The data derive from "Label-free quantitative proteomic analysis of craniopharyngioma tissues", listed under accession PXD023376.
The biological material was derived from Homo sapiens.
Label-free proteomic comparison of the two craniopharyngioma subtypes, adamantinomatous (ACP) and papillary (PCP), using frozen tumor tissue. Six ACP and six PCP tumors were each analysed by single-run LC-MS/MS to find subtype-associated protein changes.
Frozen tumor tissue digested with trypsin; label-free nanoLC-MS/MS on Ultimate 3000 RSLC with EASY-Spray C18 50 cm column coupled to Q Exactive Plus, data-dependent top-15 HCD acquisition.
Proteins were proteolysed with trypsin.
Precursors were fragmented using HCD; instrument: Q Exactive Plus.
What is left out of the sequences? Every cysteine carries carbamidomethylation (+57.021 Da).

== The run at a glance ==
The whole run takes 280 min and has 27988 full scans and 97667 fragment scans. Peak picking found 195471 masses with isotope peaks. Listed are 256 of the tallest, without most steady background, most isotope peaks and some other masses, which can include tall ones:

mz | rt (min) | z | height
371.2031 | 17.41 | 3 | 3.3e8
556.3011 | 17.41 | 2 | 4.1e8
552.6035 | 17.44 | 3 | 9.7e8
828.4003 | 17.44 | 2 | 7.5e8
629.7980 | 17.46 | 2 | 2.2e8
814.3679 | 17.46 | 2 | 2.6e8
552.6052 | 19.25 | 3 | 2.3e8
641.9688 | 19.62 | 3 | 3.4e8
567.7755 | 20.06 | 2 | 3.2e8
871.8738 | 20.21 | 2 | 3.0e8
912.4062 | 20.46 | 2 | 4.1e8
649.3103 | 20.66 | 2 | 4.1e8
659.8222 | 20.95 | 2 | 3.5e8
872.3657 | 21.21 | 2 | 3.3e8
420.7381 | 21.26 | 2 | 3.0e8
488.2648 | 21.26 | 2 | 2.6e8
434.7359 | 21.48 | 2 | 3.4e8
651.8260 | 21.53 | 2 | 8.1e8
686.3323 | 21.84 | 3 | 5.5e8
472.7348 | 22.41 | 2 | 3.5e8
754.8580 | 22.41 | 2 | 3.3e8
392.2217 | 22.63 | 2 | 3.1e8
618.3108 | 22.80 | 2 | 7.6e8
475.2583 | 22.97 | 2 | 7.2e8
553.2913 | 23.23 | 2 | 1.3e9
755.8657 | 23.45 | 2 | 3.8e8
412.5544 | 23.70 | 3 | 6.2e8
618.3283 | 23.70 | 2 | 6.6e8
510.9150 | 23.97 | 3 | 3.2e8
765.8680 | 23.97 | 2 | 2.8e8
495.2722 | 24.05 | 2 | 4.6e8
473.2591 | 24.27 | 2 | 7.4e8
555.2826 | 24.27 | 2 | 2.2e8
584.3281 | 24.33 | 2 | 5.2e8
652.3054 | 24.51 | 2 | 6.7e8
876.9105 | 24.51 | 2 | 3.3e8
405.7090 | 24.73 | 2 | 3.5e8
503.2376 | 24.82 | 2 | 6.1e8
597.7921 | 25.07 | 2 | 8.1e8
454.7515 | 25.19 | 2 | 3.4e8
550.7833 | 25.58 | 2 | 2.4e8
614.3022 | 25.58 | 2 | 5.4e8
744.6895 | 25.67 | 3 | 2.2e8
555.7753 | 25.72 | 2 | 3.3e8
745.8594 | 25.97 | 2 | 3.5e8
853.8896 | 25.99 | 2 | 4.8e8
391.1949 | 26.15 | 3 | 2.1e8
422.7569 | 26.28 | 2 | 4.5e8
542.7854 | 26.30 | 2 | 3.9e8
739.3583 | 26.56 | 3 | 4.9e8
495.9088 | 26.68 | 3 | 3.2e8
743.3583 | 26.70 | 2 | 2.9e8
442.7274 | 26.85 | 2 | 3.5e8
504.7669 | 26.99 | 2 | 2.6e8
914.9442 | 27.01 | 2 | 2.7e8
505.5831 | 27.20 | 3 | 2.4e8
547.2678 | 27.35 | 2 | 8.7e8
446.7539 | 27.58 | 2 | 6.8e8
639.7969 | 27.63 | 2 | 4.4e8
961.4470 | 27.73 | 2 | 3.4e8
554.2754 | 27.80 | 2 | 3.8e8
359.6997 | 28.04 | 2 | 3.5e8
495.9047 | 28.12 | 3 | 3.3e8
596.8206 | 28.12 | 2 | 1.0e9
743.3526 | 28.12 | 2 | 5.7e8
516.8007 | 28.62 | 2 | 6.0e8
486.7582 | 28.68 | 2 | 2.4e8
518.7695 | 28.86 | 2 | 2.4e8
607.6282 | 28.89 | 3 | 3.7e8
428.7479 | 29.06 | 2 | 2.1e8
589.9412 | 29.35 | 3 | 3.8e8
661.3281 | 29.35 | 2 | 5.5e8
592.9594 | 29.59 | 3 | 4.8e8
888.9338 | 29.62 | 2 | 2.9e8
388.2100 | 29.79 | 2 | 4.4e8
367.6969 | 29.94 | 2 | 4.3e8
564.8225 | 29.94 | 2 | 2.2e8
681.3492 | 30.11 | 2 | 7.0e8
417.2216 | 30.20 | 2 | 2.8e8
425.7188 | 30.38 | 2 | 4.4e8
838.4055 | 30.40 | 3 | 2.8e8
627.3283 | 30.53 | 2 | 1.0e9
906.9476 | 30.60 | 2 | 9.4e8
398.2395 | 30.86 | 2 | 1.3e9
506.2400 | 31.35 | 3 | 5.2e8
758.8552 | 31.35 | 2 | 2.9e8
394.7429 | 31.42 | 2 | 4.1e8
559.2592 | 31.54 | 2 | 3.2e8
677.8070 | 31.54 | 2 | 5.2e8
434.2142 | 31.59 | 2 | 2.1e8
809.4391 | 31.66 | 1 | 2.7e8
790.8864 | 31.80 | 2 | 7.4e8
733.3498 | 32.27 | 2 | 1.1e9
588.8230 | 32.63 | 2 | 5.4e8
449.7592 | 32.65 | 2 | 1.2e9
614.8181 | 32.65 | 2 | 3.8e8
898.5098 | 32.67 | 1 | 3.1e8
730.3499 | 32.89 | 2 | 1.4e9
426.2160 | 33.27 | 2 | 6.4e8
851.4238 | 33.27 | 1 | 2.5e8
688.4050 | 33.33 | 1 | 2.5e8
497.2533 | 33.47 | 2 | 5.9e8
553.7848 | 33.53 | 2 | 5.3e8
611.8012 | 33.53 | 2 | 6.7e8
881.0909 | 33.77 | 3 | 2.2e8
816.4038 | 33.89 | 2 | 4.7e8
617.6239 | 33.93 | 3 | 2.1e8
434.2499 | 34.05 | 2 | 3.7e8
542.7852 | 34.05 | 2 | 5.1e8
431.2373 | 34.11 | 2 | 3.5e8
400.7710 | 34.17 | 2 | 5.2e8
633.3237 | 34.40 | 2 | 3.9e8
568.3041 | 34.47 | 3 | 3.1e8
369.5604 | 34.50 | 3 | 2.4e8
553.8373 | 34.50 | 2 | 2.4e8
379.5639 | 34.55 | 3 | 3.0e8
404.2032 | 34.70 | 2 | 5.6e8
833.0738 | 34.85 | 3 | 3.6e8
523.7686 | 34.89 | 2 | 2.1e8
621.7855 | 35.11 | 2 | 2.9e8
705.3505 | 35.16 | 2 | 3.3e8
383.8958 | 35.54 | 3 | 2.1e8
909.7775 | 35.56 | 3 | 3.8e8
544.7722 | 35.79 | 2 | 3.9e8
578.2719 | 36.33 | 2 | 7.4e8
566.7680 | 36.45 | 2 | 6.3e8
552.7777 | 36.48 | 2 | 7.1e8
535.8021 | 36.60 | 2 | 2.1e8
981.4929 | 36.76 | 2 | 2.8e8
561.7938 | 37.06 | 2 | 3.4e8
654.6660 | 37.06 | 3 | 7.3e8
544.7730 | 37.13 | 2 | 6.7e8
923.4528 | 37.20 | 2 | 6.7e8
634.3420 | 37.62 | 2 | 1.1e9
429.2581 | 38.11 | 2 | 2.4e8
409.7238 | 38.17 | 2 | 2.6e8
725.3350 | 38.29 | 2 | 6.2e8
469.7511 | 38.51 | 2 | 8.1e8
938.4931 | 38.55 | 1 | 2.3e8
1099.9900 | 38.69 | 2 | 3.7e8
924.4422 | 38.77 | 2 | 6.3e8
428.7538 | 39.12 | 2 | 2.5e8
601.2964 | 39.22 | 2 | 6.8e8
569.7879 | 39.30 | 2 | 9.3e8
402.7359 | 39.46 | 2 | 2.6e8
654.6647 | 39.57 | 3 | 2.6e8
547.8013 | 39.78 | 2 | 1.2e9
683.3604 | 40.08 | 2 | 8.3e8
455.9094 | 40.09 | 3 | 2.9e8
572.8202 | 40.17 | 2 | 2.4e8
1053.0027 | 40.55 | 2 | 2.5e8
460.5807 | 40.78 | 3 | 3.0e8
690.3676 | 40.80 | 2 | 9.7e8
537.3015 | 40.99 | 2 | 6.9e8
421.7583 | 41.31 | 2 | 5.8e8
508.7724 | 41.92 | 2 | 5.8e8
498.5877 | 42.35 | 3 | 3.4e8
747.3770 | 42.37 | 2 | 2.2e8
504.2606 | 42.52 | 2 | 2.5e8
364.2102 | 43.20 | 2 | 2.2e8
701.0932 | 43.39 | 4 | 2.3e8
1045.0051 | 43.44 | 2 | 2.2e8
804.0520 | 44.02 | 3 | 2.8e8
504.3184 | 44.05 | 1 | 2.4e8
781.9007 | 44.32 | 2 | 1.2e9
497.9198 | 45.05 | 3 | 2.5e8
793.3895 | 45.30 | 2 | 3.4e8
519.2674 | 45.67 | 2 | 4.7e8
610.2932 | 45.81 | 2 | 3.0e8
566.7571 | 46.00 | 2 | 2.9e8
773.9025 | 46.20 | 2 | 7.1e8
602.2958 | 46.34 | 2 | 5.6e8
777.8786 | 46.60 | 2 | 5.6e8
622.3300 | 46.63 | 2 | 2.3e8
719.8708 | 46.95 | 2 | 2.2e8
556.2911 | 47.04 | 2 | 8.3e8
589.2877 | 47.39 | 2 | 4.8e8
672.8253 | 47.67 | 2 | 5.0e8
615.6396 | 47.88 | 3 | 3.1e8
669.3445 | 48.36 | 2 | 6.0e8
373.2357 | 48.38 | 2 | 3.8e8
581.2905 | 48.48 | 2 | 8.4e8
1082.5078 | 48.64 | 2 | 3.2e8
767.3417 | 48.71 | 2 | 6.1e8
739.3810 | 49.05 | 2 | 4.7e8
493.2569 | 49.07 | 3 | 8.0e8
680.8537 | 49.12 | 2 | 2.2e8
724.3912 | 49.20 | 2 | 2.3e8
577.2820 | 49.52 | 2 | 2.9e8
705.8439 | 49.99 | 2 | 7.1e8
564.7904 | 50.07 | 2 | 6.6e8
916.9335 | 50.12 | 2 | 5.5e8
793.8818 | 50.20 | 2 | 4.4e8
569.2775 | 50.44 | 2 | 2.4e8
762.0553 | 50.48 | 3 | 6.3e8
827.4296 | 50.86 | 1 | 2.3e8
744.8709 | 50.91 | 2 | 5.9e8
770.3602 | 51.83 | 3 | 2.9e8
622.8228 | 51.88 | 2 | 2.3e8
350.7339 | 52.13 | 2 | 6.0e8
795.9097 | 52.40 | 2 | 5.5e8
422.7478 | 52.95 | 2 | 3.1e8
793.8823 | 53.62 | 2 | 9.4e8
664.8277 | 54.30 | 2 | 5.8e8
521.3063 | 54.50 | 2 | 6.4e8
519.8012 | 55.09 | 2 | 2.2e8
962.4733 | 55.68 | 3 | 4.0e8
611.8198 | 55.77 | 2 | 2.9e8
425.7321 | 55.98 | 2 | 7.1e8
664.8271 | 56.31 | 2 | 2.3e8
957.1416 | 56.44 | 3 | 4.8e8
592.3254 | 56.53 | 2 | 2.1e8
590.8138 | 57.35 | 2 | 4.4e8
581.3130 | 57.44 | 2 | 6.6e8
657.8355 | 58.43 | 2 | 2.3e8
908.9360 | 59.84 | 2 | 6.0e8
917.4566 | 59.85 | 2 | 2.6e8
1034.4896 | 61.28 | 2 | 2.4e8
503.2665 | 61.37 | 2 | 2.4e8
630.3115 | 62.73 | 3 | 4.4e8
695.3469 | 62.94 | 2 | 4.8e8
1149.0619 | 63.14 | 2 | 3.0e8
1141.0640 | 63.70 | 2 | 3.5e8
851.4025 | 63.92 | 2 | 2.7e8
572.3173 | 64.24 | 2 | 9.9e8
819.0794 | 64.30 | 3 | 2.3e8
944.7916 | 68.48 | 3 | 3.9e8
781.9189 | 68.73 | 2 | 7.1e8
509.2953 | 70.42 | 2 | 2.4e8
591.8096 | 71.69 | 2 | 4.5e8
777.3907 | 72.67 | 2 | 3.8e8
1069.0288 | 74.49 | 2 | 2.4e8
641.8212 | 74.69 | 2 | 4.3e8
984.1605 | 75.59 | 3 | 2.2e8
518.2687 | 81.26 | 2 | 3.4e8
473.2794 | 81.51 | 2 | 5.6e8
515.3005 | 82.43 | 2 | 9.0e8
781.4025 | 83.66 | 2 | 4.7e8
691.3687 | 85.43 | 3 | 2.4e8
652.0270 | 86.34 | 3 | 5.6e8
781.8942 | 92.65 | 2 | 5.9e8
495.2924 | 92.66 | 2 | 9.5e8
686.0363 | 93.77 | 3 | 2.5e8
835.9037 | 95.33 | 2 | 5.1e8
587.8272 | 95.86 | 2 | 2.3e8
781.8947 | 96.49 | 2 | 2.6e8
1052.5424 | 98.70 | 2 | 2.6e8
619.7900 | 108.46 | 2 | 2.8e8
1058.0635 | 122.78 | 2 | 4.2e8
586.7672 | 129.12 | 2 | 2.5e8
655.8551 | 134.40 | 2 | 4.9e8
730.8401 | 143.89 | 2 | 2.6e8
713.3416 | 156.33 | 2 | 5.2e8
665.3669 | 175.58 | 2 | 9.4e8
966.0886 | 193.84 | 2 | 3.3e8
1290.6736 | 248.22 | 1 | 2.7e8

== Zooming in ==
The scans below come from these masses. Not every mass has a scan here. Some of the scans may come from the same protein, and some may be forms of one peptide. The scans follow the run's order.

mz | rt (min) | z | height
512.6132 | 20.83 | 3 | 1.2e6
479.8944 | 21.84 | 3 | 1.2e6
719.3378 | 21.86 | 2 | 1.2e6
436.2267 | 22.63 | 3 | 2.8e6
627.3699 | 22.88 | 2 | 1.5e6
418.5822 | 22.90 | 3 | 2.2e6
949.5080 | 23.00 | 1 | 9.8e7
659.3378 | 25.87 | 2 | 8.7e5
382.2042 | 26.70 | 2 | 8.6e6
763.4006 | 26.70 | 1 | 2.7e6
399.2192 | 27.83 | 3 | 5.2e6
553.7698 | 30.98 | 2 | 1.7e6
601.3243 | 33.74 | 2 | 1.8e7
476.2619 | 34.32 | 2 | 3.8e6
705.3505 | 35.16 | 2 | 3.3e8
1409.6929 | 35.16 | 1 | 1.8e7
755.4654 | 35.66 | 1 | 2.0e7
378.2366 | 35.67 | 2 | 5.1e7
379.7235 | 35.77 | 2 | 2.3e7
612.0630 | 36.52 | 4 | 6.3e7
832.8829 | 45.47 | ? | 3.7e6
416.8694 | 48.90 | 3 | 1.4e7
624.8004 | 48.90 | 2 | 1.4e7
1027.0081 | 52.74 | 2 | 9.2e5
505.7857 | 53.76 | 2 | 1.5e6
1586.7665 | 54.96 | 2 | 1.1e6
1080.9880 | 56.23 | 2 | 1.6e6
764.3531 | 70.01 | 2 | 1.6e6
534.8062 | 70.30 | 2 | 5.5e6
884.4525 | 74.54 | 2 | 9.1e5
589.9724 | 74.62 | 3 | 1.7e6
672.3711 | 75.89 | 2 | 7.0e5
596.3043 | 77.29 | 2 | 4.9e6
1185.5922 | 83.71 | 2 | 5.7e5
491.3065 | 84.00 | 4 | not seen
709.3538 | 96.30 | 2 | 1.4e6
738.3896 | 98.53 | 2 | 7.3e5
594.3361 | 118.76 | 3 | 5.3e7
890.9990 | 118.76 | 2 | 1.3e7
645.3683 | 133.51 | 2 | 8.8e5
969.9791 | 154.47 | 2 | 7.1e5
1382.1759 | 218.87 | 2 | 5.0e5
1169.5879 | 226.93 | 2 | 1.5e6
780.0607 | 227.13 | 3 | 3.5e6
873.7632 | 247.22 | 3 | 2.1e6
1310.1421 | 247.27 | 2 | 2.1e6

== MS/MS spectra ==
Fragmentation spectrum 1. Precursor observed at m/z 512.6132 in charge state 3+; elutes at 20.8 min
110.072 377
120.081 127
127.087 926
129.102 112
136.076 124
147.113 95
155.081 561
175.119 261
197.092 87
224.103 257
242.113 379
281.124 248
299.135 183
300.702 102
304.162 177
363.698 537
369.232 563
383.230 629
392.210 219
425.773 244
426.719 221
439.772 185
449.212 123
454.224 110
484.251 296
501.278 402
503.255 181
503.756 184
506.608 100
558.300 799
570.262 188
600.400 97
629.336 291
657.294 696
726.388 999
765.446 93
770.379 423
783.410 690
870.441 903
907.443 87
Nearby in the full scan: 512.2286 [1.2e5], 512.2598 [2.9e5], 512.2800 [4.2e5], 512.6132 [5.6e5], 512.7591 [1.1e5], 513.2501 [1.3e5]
Identified fragments: immonium H 110.072, immonium F 120.081, y1 175.119, y2 304.162, b6++ 383.230, b7++ 439.772, y7++ 454.224, prec-NH3+++ 506.608, y4 570.262, y5 657.294, b6 765.446, y6 770.379, y7 907.443
Candidate peptides:
  RKPVFHLSHEER via the M+1 peak (confidence 99%)

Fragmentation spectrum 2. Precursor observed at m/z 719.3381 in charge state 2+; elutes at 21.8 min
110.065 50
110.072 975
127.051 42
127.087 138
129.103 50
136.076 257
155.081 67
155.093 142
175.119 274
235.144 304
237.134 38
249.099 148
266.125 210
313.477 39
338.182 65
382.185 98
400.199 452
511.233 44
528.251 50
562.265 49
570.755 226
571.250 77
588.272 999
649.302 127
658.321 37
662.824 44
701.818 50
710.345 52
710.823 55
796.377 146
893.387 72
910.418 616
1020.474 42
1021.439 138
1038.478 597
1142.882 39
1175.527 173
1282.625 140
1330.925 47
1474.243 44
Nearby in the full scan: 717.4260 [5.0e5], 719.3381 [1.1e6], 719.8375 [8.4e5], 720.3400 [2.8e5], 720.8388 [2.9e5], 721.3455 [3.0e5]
Identified fragments: immonium H 110.072, immonium Y 136.076, y1 175.119, a2 235.144, int VH 237.134, int HQ 266.125, y2 338.182, b3-H2O 382.185, b3 400.199, b4-NH3 511.233, b4 528.251, y4 562.265, y9++ 588.272, y5 649.302, prec-H2O++ 710.345, prec-NH3++ 710.823, y6 796.377, y7-NH3 893.387, y7 910.418, y8-H2O 1020.474, y8-NH3 1021.439, y8 1038.478, y9 1175.527
Candidate peptides:
  YVHQNFSSHYR (confidence 99%)

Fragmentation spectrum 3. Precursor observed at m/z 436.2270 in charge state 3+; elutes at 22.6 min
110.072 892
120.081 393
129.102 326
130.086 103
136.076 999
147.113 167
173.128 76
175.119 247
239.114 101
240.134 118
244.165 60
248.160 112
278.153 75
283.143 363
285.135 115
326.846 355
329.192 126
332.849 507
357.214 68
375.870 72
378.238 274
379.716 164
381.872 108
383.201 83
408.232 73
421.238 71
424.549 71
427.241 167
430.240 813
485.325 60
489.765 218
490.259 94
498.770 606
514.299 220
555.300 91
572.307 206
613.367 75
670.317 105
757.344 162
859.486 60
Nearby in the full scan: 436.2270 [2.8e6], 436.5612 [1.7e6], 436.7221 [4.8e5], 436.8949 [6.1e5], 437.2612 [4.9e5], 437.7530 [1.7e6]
Identified fragments: immonium H 110.072, immonium F 120.081, immonium Y 136.076, y1 175.119, int HT 239.114, y5-NH3++ 278.153, a2 283.143, int FH 285.135, y3 329.192, y9+++ 332.849, y7++ 379.716, y10+++ 381.872, y8-H2O++ 421.238, y8++ 430.240, y9-H2O++ 489.765, y9-NH3++ 490.259, y9++ 498.770, y5-NH3 555.300, y10++ 572.307
Candidate peptides:
  YFHTSVSRPGR (confidence 99%)

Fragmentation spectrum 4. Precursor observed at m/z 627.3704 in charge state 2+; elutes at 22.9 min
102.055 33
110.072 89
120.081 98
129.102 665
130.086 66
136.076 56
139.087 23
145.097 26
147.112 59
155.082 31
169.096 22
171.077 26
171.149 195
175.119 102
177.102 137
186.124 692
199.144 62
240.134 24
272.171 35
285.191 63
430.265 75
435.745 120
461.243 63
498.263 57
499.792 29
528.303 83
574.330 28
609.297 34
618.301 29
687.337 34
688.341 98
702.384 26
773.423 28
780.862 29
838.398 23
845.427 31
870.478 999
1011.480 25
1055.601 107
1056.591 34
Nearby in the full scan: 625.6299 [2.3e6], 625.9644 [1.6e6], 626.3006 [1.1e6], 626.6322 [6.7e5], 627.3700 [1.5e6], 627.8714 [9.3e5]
Identified fragments: int PA 169.096, a2 171.149, y1 175.119, int GK 186.124, b2 199.144, int VGK 285.191, y8++ 435.745, y4 461.243, y9++ 499.792, y10++ 528.303, y5 574.330, y6 702.384, y7 773.423, y8 870.478, y10 1055.601
Candidate peptides:
  VVGKPAQLGTQR (confidence 99%)

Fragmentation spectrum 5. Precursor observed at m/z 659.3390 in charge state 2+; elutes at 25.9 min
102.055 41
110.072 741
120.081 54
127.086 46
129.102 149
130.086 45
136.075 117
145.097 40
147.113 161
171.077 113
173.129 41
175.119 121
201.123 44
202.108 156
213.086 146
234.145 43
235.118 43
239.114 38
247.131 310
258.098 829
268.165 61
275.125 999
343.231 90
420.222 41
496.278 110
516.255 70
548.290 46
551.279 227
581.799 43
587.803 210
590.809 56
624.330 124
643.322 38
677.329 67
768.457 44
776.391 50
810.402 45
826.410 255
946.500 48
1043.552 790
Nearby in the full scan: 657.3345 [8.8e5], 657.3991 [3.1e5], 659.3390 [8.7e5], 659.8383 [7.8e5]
Identified fragments: immonium E 102.055, immonium H 110.072, y1-H2O 129.102, y1-NH3 130.086, y1 147.113, y2 234.145, int HP 235.118, a2 247.131, int PAV 268.165, b2 275.125, y3 420.222, int PAVVE 496.278, y10-H2O++ 581.799, y10++ 590.809, y5 677.329, y6 776.391, y8 946.500, y9 1043.552
Candidate peptides:
  HHPAVVEQWSK (confidence 99%)

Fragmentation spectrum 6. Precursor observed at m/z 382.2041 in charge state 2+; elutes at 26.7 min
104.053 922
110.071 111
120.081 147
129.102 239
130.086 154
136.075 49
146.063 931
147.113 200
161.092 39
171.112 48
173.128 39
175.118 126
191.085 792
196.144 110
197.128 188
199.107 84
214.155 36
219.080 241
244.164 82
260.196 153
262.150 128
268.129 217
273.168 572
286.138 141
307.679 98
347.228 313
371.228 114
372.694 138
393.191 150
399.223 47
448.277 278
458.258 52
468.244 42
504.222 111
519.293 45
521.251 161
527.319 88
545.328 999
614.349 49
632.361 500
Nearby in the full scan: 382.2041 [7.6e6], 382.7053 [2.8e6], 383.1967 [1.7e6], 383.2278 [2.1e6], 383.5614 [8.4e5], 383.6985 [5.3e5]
Identified fragments: immonium M 104.053, y1-H2O 129.102, y1-NH3 130.086, y1 147.113, int PT-CO 171.112, a2 191.085, int PT 199.107, b2 219.080, y2 260.196, int SPT-H2O 268.129, y5++ 273.168, int SPT 286.138, y6-H2O++ 307.679, y3 347.228, int PTSL 399.223, y4 448.277, y5-H2O 527.319, y5 545.328, y6-H2O 614.349, y6 632.361
Candidate peptides:
  MSPTSLK (confidence 99%)

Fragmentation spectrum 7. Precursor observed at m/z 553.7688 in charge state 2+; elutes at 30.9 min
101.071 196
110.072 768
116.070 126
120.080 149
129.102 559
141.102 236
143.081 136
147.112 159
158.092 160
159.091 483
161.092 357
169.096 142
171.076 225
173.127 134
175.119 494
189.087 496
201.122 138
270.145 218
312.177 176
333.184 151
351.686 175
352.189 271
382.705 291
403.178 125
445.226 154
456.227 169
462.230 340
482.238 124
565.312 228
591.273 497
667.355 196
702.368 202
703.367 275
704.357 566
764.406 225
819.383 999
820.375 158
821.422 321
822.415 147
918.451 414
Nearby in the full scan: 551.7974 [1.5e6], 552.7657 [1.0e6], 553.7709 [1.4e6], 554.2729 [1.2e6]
Identified fragments: y1-NH3 158.092, a2 161.092, b2-H2O 171.076, y1 175.119, b2 189.087, b3-H2O 270.145, y3 333.184, b4 403.178, y4 462.230, y5 591.273, y6 704.357, y7 819.383, y8 918.451
Candidate peptides:
  TSVDLEETGR (confidence 99%)

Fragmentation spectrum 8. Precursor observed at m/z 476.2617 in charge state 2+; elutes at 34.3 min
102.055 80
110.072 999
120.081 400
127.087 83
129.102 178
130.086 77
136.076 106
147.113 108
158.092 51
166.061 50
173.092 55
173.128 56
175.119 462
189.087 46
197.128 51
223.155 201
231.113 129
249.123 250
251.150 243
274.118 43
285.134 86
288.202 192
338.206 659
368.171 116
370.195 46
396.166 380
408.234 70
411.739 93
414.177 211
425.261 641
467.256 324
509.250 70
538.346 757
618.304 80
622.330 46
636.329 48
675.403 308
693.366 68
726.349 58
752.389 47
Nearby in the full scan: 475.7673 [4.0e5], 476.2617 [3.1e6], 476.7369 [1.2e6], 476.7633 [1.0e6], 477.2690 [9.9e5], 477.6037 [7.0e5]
Identified fragments: a1 102.055, immonium H 110.072, immonium F 120.081, y1-NH3 158.092, y1 175.119, int HL-CO 223.155, a2 249.123, int HL 251.150, int FH 285.134, y2 288.202, y5++ 338.206, b3-H2O 396.166, y3-NH3 408.234, y6++ 411.739, b3 414.177, y3 425.261, prec-H2O++ 467.256, b4-H2O 509.250, y4 538.346, y5 675.403
Candidate peptides:
  EFHLHLR (confidence 99%)

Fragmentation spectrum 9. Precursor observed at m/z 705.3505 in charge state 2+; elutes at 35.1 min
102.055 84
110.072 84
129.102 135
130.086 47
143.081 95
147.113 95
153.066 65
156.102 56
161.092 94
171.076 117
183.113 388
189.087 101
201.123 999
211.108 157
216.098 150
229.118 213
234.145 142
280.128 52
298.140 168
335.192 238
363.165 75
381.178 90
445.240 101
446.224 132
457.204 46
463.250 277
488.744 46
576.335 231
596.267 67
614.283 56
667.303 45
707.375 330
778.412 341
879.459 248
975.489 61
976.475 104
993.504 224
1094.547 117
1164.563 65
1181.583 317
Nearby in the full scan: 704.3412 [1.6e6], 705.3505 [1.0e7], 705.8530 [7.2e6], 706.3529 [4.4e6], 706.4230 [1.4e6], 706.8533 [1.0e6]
Identified fragments: a1 102.055, y1-H2O 129.102, y1-NH3 130.086, y1 147.113, int ST-CO 161.092, int ST-H2O 171.076, int ST 189.087, a2 201.123, b2-H2O 211.108, int TN 216.098, b2 229.118, y2 234.145, b3-H2O 298.140, y3 335.192, y4-H2O 445.240, y4-NH3 446.224, y4 463.250, y9-NH3++ 488.744, y5 576.335, b6-H2O 614.283, y6 707.375, y7 778.412, y8 879.459, y9-H2O 975.489, y9-NH3 976.475, y9 993.504, y10 1094.547, y11-NH3 1164.563, y11 1181.583
Candidate peptides:
  EVSTNTAMIQTSK (confidence 99%)

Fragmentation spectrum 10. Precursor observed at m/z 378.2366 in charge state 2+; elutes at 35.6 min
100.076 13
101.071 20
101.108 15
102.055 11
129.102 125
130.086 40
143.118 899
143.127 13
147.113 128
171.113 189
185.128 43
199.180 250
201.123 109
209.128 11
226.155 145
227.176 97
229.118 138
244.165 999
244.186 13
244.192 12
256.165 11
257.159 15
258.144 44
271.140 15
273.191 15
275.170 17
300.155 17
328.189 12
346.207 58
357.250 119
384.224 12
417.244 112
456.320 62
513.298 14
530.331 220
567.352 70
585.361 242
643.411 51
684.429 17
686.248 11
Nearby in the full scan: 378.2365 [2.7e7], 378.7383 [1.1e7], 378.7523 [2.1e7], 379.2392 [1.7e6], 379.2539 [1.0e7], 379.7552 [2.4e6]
Identified fragments: immonium K 101.108, immonium E 102.055, y1-H2O 129.102, y1-NH3 130.086, a2 143.118, y1 147.113, b2 171.113, int VE-CO 201.123, y2-H2O 226.155, int VE 229.118, y2 244.165, b3 300.155, int VEV 328.189, y3 357.250, y4 456.320, y5-H2O 567.352, y5 585.361, y6 684.429
Candidate peptides:
  AVEVLPK (confidence 99%)

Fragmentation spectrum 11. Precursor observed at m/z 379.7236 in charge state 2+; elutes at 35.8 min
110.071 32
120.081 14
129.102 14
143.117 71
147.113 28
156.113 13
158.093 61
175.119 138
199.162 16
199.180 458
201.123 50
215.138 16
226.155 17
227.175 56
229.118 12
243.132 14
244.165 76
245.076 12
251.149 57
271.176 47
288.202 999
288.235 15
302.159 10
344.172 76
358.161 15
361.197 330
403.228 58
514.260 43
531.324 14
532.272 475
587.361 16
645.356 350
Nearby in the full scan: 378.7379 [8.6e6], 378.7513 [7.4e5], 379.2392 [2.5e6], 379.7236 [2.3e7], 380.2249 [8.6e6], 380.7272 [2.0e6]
Identified fragments: y1-H2O 129.102, y1 147.113, a2 199.180, b2 227.175, y6-H2O 514.260, y6 532.272, y7 645.356
Candidate peptides:
  LIPGSSGK (confidence 45%)
  LLAADAGK (confidence 10%)

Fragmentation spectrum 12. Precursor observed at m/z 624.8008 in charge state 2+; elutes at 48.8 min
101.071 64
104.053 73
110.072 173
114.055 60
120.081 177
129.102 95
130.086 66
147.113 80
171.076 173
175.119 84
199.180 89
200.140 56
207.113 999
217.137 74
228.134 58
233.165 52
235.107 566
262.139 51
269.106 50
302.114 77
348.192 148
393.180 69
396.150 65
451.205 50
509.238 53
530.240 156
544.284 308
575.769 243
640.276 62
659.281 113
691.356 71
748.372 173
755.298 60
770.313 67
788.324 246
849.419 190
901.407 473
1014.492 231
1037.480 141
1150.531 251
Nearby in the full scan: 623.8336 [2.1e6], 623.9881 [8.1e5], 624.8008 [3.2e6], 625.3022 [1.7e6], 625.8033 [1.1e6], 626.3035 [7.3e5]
Identified fragments: immonium M 104.053, immonium H 110.072, immonium F 120.081, y1-H2O 129.102, y1-NH3 130.086, y1 147.113, a2 207.113, b2 235.107, y2 262.139, int HM 269.106, b3 348.192, y3 393.180, int EEH 396.150, y7++ 451.205, int LEEH 509.238, y4 530.240, y5 659.281, y6-H2O 770.313, y6 788.324, y7 901.407, y8 1014.492
Candidate peptides:
  SFILEEHMDK (confidence 99%)

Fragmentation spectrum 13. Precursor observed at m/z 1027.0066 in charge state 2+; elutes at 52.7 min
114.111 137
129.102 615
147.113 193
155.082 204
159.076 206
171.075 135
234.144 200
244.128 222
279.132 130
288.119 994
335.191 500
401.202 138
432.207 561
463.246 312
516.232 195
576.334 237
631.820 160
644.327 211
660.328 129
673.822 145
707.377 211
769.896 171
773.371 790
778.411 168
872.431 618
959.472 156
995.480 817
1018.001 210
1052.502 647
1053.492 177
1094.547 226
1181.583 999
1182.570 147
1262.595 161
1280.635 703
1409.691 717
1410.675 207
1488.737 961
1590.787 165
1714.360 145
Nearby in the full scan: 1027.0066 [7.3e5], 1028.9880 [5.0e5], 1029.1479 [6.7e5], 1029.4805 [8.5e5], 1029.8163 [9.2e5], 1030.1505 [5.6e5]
Relative to scan 9, the neutral mass is about 643.31 Da heavier. Shared peaks include that scan's y2, y3, y4, y5, y6, y7, y10 and y11. Moved by the same mass: scan 9's b2 to 872.431 (b8 here).
Identified fragments: y1-H2O 129.102, y1 147.113, b2 159.076, y2 234.144, int N(+0.98)K 244.128, b3 288.119, y3 335.191, b4 401.202, y4 463.246, b5 516.232, y5 576.334, y12-H2O++ 631.820, b6 644.327, b13++ 673.822, y6 707.377, b7 773.371, y7 778.411, b8 872.431, b9 959.472, prec-H2O++ 1018.001, y10 1094.547, y11 1181.583, y12 1280.635, y13 1409.691, b15 1590.787
Candidate peptides:
  SAELN(+0.98)KEVSTNTAMIQTSK (confidence 99%)

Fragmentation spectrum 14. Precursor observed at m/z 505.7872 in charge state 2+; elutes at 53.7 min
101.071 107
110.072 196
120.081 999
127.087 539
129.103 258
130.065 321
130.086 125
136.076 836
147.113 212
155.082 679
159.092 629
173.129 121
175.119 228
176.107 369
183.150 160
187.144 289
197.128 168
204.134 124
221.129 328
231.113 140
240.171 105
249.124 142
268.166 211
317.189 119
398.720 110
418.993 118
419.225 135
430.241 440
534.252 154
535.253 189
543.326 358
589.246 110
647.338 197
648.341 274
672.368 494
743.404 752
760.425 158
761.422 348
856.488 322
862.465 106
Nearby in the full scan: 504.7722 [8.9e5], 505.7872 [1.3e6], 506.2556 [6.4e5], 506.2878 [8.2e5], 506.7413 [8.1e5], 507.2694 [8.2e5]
Identified fragments: a2 127.087, b2 155.082, y1 175.119, a3 240.171, b3 268.166, y4 430.241, y5 543.326, y6 672.368, y7 743.404, y8 856.488
Candidate peptides:
  GPLAELPSAR (confidence 99%)
Likely also present: FTILDSQGK [z=2] - y1 147.113, y2 204.134, b2 249.124, y4 419.225, y5 534.252, y6 647.338, y7 760.425

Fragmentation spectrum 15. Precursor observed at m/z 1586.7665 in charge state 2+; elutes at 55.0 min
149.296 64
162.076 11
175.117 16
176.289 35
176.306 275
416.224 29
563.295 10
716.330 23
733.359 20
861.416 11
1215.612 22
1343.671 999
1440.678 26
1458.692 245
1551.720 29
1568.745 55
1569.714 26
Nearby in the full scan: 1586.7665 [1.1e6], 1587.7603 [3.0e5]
Identified fragments: y1 175.117, y13 1215.612, y14 1343.671
Candidate peptides:
  SDFDMAYERGRISVSLQEEASGGSLAAPAR via the M+2 peak (confidence 60%)

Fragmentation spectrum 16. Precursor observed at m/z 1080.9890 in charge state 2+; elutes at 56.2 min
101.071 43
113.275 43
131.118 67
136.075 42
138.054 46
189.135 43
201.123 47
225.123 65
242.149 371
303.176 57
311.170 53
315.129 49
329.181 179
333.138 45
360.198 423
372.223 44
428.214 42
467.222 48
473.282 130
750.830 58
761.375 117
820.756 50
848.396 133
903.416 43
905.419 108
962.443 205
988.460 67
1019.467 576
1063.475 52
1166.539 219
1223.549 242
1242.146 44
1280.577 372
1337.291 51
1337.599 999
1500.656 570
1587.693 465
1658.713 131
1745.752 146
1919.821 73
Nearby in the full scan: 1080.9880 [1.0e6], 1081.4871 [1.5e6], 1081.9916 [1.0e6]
Identified fragments: immonium Q 101.071, immonium Y 136.075, y1 189.135, b2-NH3 225.123, b2 242.149, y3 303.176, b3-H2O 311.170, b3 329.181, int SSSA 333.138, y4 360.198, y5 473.282, y16++ 750.830, y7 761.375, y8 848.396, y9 905.419, y10 962.443, y11 1019.467, y12 1166.539, y13 1223.549, y14 1280.577, y15 1337.599, y16 1500.656, y17 1587.693, y18 1658.713, y19 1745.752, y21 1919.821
Candidate peptides:
  LQSSSASYGGGFGGGSCQLGGGR(+14.02) (confidence 90%)

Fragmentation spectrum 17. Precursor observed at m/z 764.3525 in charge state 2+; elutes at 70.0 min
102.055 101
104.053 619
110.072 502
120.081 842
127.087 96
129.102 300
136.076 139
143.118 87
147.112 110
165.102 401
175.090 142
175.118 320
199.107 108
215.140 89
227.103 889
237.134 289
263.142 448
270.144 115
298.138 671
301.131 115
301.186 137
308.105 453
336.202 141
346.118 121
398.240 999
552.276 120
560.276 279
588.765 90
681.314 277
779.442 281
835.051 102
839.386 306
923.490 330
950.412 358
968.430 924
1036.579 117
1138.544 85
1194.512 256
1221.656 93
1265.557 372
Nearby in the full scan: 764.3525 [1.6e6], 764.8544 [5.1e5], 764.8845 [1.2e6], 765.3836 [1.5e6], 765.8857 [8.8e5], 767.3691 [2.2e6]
Identified fragments: immonium E 102.055, immonium M 104.053, immonium H 110.072, int EP-CO 199.107, int EP 227.103, b2 237.134, y2 263.142, int PEA 298.138, b3 336.202, b5 552.276, y5 560.276, b11-H2O++ 588.765, b6 681.314, b8 839.386, b9-H2O 950.412, b9 968.430, b12 1265.557
Candidate peptides:
  VHVSEEGTEPEAML (confidence 99%)

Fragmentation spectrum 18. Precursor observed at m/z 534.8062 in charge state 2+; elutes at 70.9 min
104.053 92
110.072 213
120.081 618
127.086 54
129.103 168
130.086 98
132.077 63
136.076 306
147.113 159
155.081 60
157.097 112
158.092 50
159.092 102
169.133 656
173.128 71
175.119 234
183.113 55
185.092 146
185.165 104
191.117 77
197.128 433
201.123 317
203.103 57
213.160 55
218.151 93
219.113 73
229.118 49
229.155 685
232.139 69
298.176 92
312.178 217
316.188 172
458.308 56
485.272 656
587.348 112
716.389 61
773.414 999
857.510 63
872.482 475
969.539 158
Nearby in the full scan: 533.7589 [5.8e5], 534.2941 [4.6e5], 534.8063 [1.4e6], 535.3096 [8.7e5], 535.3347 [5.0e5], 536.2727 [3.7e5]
Identified fragments: int VG-CO 129.103, int VG 157.097, y1-NH3 158.092, a2 169.133, y1 175.119, b2 197.128, y2 232.139, y4 458.308, y9++ 485.272, y5 587.348, y6 716.389, y7 773.414, y8 872.482, y9 969.539
Candidate peptides:
  VPVGEELLGR (confidence 99%)

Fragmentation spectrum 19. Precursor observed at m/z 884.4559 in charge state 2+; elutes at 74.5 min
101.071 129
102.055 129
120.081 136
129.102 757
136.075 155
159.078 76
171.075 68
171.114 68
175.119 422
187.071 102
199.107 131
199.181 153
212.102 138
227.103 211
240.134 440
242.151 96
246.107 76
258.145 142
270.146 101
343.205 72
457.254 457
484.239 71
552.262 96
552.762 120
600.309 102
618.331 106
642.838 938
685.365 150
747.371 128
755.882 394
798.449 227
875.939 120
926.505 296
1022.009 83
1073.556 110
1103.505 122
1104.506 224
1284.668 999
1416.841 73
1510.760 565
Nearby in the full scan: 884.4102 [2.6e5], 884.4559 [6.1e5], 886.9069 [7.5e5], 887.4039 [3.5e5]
Identified fragments: immonium Q 101.071, immonium E 102.055, immonium F 120.081, y1 175.119, int EP-CO 199.107, int PN 212.102, int EP 227.103, b2-H2O 240.134, int QL 242.151, b2 258.145, y3 343.205, y4 457.254, b4 484.239, y11++ 642.838, y6 685.365, y13-NH3++ 747.371, y13++ 755.882, y7 798.449, prec-NH3++ 875.939, y8 926.505, y11 1284.668, y13 1510.760
Candidate peptides:
  KEPEPNFQLLDNPAR (confidence 99%)

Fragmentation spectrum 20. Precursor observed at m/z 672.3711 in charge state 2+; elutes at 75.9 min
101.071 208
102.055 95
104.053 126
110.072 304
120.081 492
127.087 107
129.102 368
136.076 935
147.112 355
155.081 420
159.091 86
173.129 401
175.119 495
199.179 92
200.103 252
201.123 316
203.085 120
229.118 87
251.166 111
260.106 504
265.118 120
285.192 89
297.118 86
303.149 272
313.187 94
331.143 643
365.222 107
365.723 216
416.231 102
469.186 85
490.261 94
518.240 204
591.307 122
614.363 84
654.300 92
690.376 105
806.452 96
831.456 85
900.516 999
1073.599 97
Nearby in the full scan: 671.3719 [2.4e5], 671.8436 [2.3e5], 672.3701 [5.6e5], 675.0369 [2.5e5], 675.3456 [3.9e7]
Identified fragments: immonium Q 101.071, immonium M 104.053, y1-H2O 129.102, y1 147.112, int AGA 200.103, b2 203.085, b3 260.106, a4 303.149, int AGAI 313.187, b4 331.143, y5 490.261, y6 591.307, y7 690.376, y9 900.516
Candidate peptides:
  MAGAIPLVTAGSQK (confidence 99%)

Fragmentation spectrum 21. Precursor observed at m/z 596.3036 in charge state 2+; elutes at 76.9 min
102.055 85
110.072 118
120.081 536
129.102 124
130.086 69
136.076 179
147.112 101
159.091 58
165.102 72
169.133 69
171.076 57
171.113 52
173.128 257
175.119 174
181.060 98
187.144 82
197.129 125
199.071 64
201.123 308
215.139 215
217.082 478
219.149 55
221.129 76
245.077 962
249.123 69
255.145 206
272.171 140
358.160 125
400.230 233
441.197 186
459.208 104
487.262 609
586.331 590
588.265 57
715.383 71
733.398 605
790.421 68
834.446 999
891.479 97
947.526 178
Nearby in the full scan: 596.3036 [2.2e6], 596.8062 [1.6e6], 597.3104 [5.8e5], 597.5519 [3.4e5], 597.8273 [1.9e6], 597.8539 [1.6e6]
Identified fragments: immonium E 102.055, immonium F 120.081, y1 175.119, int IT-CO 187.144, int IT-H2O 197.129, int IT 215.139, a2 217.082, int TF-CO 221.129, b2 245.077, int TF 249.123, y2-NH3 255.145, y2 272.171, b3 358.160, y4 400.230, b4-H2O 441.197, b4 459.208, y5 487.262, y6 586.331, b5-H2O 588.265, y7-H2O 715.383, y7 733.398, y8 834.446, y9 947.526
Candidate peptides:
  DEITFVSGAPR (confidence 99%)

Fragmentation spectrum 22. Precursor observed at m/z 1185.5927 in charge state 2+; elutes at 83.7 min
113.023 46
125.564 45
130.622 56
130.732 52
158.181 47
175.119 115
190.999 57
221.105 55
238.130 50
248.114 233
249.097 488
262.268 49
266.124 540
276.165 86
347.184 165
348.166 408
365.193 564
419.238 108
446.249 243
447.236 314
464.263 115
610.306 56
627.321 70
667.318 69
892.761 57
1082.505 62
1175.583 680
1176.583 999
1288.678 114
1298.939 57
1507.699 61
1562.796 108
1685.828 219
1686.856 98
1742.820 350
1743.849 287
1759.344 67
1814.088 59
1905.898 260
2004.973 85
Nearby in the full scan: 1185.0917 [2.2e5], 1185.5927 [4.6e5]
Identified fragments: y1 175.119, a2 238.130, b2-H2O 248.114, b2-NH3 249.097, b2 266.124, y2 276.165, b3-H2O 347.184, b3-NH3 348.166, b3 365.193, b4-H2O 446.249, b4-NH3 447.236, b4 464.263, b5-NH3 610.306, b5 627.321, b6-NH3 667.318, y10 1175.583, prec-NH3++ 1176.583, y11 1288.678, y14 1685.828, y16 1905.898, y17 2004.973
Candidate peptides:
  QHVVYGPWNLPQSSYSHLTR via the M+1 peak (confidence 90%)

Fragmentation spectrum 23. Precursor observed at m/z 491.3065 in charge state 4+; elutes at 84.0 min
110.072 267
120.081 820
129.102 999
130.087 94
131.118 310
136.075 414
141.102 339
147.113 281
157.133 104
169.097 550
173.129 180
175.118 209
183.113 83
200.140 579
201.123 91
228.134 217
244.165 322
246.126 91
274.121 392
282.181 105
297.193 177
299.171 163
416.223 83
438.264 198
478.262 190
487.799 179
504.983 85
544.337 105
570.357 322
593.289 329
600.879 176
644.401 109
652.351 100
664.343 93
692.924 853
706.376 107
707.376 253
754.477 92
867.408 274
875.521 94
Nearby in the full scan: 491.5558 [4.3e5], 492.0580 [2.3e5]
Identified fragments: a2 141.102, b2 169.097, y1 175.118, b3 282.181, int PAK 297.193, b9++ 438.264, y9++ 487.799, y14+++ 504.983, b11++ 544.337, y11++ 600.879, y12++ 644.401, y13++ 692.924, b9 875.521
Candidate peptides:
  PALPAKPSLLVPVGPRPPR (confidence 99%)

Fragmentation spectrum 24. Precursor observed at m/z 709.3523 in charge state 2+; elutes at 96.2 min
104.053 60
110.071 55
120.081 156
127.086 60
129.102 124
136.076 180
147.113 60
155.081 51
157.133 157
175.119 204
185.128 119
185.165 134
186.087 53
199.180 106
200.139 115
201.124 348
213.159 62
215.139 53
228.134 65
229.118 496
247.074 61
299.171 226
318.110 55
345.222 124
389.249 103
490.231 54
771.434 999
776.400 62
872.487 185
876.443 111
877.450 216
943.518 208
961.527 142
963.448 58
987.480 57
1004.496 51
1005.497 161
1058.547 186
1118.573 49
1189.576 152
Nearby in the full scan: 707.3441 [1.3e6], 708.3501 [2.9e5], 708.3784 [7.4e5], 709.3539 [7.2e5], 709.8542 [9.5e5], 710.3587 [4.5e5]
Identified fragments: immonium M 104.053, int PG-CO 127.086, int PG 155.081, y1 175.119, a2 201.124, int LT 215.139, b2 229.118, int MD 247.074, int MDA 318.110, y3 389.249, y7 771.434, y8 872.487, y9 943.518, y10 1058.547, y11 1189.576
Candidate peptides:
  VEMDATPGIDLTR (confidence 99%)

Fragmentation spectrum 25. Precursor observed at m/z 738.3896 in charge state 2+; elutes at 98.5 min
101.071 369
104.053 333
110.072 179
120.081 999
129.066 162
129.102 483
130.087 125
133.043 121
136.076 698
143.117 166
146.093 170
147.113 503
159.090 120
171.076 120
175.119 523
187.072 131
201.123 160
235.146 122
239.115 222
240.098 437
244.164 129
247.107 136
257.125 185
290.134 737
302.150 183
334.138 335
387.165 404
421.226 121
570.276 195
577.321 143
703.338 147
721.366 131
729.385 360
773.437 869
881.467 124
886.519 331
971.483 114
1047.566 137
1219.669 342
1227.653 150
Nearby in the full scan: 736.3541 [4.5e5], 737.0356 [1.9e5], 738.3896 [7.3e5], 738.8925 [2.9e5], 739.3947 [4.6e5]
Identified fragments: a1 101.071, immonium F 120.081, y1-H2O 129.102, y1-NH3 130.087, y1 147.113, int GE 187.072, b2-H2O 239.115, b2-NH3 240.098, b2 257.125, int FGE 334.138, b3-NH3 387.165, y5 577.321, b6 703.338, prec-H2O++ 729.385, y7 773.437, b8-H2O 881.467, y8 886.519, y11 1219.669
Candidate peptides:
  QQFGELPVSETLK (confidence 90%)

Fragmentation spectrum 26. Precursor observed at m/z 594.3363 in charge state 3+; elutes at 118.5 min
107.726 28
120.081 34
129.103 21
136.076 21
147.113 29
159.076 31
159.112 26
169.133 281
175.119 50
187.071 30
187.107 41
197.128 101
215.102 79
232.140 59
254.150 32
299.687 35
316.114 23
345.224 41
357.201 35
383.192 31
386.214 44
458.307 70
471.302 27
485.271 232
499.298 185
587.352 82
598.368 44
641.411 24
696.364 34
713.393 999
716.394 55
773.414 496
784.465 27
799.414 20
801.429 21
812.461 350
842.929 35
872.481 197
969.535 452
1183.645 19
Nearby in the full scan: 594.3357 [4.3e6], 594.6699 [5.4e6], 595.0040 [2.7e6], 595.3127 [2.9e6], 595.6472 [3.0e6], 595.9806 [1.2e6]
Relative to scan 18, this peptide measures about 712.39 Da heavier. Recurring here: scan 18's y2, y4, y5, y6, y7, y8, y9 and y9++.
Identified fragments: int TG 159.076, int VP-CO 169.133, y1 175.119, int GE 187.071, int VD-CO 187.107, int VP 197.128, int VD 215.102, y2 232.140, int PVG 254.150, b6++ 299.687, int GEE 316.114, y3 345.224, b7++ 357.201, int PVGE 383.192, b4 386.214, y4 458.307, a5 471.302, y9++ 485.271, b5 499.298, y5 587.352, b6 598.368, b7-NH3 696.364, b7 713.393, y6 716.394, y7 773.414, a8 784.465, b8 812.461, y8 872.481, y9 969.535
Candidate peptides:
  RTGAIVDVPVGEELLGR (confidence 99%)

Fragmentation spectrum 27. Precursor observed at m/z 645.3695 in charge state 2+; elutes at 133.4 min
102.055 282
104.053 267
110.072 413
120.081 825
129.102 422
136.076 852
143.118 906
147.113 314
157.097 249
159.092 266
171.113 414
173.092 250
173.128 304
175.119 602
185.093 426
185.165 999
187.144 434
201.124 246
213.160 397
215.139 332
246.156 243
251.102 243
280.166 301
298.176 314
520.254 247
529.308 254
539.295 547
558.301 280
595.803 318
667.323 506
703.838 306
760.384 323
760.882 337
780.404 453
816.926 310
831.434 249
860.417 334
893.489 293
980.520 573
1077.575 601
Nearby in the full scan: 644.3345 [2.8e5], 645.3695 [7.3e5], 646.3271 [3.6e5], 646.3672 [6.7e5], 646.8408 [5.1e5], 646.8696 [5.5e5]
Identified fragments: immonium M 104.053, immonium F 120.081, y1-H2O 129.102, y1 147.113, a2 185.165, b2 213.160, int PSL-H2O 280.166, int PSL 298.176, y4 520.254, y9++ 539.295, y5 667.323, y6 780.404, y7 893.489, y8 980.520, y9 1077.575
Candidate peptides:
  IVPSLLFNMQK (confidence 99%)

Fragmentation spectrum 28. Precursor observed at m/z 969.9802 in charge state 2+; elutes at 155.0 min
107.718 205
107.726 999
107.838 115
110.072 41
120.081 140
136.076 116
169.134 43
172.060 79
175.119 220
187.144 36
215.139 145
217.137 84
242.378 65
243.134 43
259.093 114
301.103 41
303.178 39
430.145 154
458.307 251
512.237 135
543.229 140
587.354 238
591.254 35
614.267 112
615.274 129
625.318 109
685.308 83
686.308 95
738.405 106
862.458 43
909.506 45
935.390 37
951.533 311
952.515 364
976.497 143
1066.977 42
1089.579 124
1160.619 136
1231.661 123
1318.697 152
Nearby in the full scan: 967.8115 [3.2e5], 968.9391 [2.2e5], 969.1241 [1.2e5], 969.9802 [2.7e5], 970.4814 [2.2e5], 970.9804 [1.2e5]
Identified fragments: immonium F 120.081, y1 175.119, a2 217.137, y2 303.178, y7 862.458, y8 976.497, y9 1089.579, y10 1160.619, y11 1231.661, y12 1318.697
Candidate peptides:
  LMNDFSAALNNFQAVQR (confidence 99%)

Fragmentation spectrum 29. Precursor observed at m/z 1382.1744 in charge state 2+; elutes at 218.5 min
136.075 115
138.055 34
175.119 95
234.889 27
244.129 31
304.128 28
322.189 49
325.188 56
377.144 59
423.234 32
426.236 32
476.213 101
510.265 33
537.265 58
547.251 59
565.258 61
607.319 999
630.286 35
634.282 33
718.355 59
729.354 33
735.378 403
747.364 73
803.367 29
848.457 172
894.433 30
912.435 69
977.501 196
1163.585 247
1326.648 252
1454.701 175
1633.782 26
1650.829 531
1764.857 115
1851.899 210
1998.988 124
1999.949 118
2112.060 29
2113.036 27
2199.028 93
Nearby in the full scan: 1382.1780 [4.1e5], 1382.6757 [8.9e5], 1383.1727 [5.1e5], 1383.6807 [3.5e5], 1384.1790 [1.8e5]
Identified fragments: immonium Y 136.075, y1 175.119, int SGV 244.129, b3-H2O 304.128, y2 322.189, int PVQ 325.188, y3 423.234, int IQPS 426.236, y4 510.265, a6 537.265, b6-H2O 547.251, b6 565.258, y5 607.319, b7-H2O 634.282, y6-NH3 718.355, y6 735.378, b8-H2O 747.364, int PVQYWE 803.367, y7 848.457, b9-H2O 894.433, b9 912.435, y8 977.501, y9 1163.585, y10 1326.648, y11 1454.701, y13-NH3 1633.782, y13 1650.829, y14 1764.857, y15 1851.899, y16 1998.988, y17 2112.060
Candidate peptides:
  ASYSGVSLFSNPVQYWEIQPSTFR (confidence 99%)

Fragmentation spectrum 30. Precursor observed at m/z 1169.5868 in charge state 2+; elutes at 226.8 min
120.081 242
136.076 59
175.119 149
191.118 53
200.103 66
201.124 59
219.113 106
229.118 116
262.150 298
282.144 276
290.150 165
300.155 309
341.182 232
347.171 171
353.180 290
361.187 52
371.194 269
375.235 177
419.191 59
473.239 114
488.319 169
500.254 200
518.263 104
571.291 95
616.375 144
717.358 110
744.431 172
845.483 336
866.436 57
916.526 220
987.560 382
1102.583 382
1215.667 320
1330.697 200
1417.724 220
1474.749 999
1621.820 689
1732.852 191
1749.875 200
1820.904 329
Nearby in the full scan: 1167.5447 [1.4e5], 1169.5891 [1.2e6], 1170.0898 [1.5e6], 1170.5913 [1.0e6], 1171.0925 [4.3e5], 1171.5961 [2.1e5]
Identified fragments: immonium F 120.081, y1 175.119, int AF-CO 191.118, int AQ 200.103, a2 201.124, int AF 219.113, b2 229.118, y2 262.150, b3-H2O 282.144, int AAF 290.150, b3 300.155, int FAQ 347.171, b4-H2O 353.180, int AAFA 361.187, b4 371.194, y3 375.235, y4 488.319, b5-H2O 500.254, b5 518.263, b6-H2O 571.291, y5 616.375, b7 717.358, y6 744.431, y7 845.483, y16-H2O++ 866.436, y8 916.526, y9 987.560, y10 1102.583, y11 1215.667, y12 1330.697, y13 1417.724, y14 1474.749, y15 1621.820, y16-NH3 1732.852, y16 1749.875, y17 1820.904
Candidate peptides:
  EVAAFAQFGSDLDAATQQLLSR (confidence 99%)

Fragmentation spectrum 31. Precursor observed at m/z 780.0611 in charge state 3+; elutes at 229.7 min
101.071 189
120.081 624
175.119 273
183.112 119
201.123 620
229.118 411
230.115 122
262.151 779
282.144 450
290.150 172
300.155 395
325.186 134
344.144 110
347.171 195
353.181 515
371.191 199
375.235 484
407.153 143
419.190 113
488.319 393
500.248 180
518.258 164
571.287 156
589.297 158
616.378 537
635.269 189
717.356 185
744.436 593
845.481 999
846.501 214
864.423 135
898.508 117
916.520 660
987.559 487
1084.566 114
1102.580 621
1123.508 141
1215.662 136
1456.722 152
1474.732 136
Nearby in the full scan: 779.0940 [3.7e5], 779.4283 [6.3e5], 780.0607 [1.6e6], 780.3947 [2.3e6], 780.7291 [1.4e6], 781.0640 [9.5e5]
Same neutral mass as scan 30, in a different charge state, but 3 min later. Shared peaks include that scan's y4, y5, y6, y7, y8, y9, y10 and y11.
Identified fragments: immonium Q 101.071, immonium F 120.081, y1 175.119, a2 201.123, b2 229.118, int TQ 230.115, y2 262.151, b3-H2O 282.144, int AAF 290.150, b3 300.155, int DLD 344.144, int FAQ 347.171, b4-H2O 353.181, b4 371.191, y3 375.235, int FGSD 407.153, y4 488.319, b5-H2O 500.248, b5 518.258, b6-H2O 571.287, b6 589.297, y5 616.378, b7 717.356, y6 744.436, y7 845.481, b8 864.423, y8-H2O 898.508, y8 916.520, y9 987.559, y10-H2O 1084.566, y10 1102.580, b11 1123.508, y11 1215.662
Candidate peptides:
  EVAAFAQFGSDLDAATQQLLSR (confidence 99%)

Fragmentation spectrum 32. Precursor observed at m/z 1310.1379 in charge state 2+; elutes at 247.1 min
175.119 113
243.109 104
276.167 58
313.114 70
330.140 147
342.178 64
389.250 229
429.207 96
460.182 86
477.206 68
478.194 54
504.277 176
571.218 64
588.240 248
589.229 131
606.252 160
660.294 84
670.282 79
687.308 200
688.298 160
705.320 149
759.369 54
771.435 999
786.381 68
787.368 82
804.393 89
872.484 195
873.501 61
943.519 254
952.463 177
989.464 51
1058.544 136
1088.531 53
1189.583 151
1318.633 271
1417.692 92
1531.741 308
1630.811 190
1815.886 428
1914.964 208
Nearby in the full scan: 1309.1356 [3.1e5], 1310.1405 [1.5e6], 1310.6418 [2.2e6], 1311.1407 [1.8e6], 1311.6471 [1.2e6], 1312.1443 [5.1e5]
Relative to scan 24, the neutral mass is about 1201.57 Da heavier. Shared peaks include scan 24's y1, y3, y7, y8, y9, y10 and y11.
Identified fragments: y1 175.119, int NQ 243.109, y2 276.167, int SNQ 330.140, int NQV 342.178, y3 389.250, int SNQV 429.207, b4-H2O 460.182, int FSNQ 477.206, b4 478.194, y4 504.277, b5-H2O 588.240, b5-NH3 589.229, b5 606.252, b6-H2O 687.308, b6-NH3 688.298, b6 705.320, y7 771.435, b7-H2O 786.381, b7-NH3 787.368, b7 804.393, y8 872.484, y9 943.519, b9 989.464, y10 1058.544, b10 1088.531, y11 1189.583, y12 1318.633, y13 1417.692, y14 1531.741, y15 1630.811, y17 1815.886, y18 1914.964
Candidate peptides:
  EFSNQVVGQVNVEMDATPGIDLTR (confidence 99%)

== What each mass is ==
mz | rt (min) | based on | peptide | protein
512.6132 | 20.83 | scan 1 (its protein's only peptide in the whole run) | RKPVFHLSHEER via the M+1 peak | XPR1 (rests on one peptide)
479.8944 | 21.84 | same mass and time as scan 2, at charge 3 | YVHQNFSSHYR | RAB38
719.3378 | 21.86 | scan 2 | YVHQNFSSHYR | RAB38
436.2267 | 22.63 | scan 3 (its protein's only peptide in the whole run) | YFHTSVSRPGR | HLA-E (rests on one peptide)
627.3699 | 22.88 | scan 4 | VVGKPAQLGTQR | TNKS1BP1
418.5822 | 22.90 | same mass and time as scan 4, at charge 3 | VVGKPAQLGTQR | TNKS1BP1
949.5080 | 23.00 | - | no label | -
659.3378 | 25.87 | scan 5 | HHPAVVEQWSK | RALGAPB
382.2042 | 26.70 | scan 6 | MSPTSLK | HIBCH
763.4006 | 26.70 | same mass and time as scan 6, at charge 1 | MSPTSLK | HIBCH
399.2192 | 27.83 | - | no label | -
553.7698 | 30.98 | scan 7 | TSVDLEETGR | ATP5F1A
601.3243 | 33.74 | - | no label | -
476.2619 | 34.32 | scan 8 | EFHLHLR | C4B (or a close relative)
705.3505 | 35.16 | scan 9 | EVSTNTAMIQTSK | KRT13 (or a close relative)
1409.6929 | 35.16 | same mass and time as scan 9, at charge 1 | EVSTNTAMIQTSK | KRT13 (or a close relative)
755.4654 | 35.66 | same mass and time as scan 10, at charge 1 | AVEVLPK | GSN
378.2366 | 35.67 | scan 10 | AVEVLPK | GSN
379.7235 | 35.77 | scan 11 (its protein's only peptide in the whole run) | LIPGSSGK (only a guess) | GPRIN1, if the peptide is right (rests on one peptide)
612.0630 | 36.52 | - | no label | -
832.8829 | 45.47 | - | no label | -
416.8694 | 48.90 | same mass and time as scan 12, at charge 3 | SFILEEHMDK | HIBCH
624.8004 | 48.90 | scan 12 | SFILEEHMDK | HIBCH
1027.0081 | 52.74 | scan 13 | SAELN(+0.98)KEVSTNTAMIQTSK | KRT13 (or a close relative)
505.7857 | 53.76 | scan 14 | GPLAELPSAR | TNKS1BP1
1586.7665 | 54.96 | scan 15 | SDFDMAYERGRISVSLQEEASGGSLAAPAR via the M+2 peak (uncertain) | PNPLA6, if the peptide is right
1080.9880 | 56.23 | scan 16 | LQSSSASYGGGFGGGSCQLGGGR(+14.02) | KRT13 (or a close relative)
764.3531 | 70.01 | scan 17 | VHVSEEGTEPEAML | GSN
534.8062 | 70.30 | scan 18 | VPVGEELLGR | ATP5F1A
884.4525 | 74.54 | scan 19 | KEPEPNFQLLDNPAR | PSMD1
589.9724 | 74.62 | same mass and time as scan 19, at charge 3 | KEPEPNFQLLDNPAR | PSMD1
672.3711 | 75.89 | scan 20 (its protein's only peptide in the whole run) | MAGAIPLVTAGSQK | TP53I3 (rests on one peptide)
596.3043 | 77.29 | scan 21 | DEITFVSGAPR | ITGA6
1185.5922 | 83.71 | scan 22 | QHVVYGPWNLPQSSYSHLTR via the M+1 peak | ECM1
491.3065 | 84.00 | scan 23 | PALPAKPSLLVPVGPRPPR | TNKS1BP1
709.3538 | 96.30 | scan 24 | VEMDATPGIDLTR | KRT13 (or a close relative)
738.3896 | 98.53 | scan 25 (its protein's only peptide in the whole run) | QQFGELPVSETLK | COL4A6 (rests on one peptide)
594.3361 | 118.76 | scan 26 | RTGAIVDVPVGEELLGR | ATP5F1A
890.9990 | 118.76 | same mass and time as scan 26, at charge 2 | RTGAIVDVPVGEELLGR | ATP5F1A
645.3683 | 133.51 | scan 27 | IVPSLLFNMQK | EFR3A
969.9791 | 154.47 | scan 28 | LMNDFSAALNNFQAVQR | STX12
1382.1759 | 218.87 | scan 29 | ASYSGVSLFSNPVQYWEIQPSTFR | DCN
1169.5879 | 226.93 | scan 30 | EVAAFAQFGSDLDAATQQLLSR | ATP5F1A
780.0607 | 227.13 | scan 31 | EVAAFAQFGSDLDAATQQLLSR | ATP5F1A
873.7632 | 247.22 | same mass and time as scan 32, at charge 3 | EFSNQVVGQVNVEMDATPGIDLTR | KRT13 (or a close relative)
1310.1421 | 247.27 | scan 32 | EFSNQVVGQVNVEMDATPGIDLTR | KRT13 (or a close relative)

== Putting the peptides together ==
- Scans 4, 14 and 23: 3 peptides of 182 kDa tankyrase-1-binding protein (TNKS1BP1, Q9C0C2). These scans cover residues 51-79 and 824-835 of its 1729 residues.
- Scans 6 and 12: 2 peptides of 3-hydroxyisobutyryl-CoA hydrolase, mitochondrial (HIBCH, Q6NVY1). These scans cover residues 258-267 and 302-308 of its 386 residues.
- Scans 7, 18, 26, 30 and 31: 4 peptides of ATP synthase F(1) complex subunit alpha, mitochondrial (ATP5F1A, P25705). These scans cover residues 64-73, 133-149 and 442-463 of its 553 residues.
- Scans 9, 13, 16, 24 and 32: 5 peptides of Keratin, type I cytoskeletal 13 (KRT13, P13646). These scans cover residues 5-27, 249-272 and 300-318 of its 458 residues.
- Scans 10 and 17: 2 peptides of Gelsolin (GSN, P06396). These scans cover residues 258-271 and 578-584 of its 782 residues.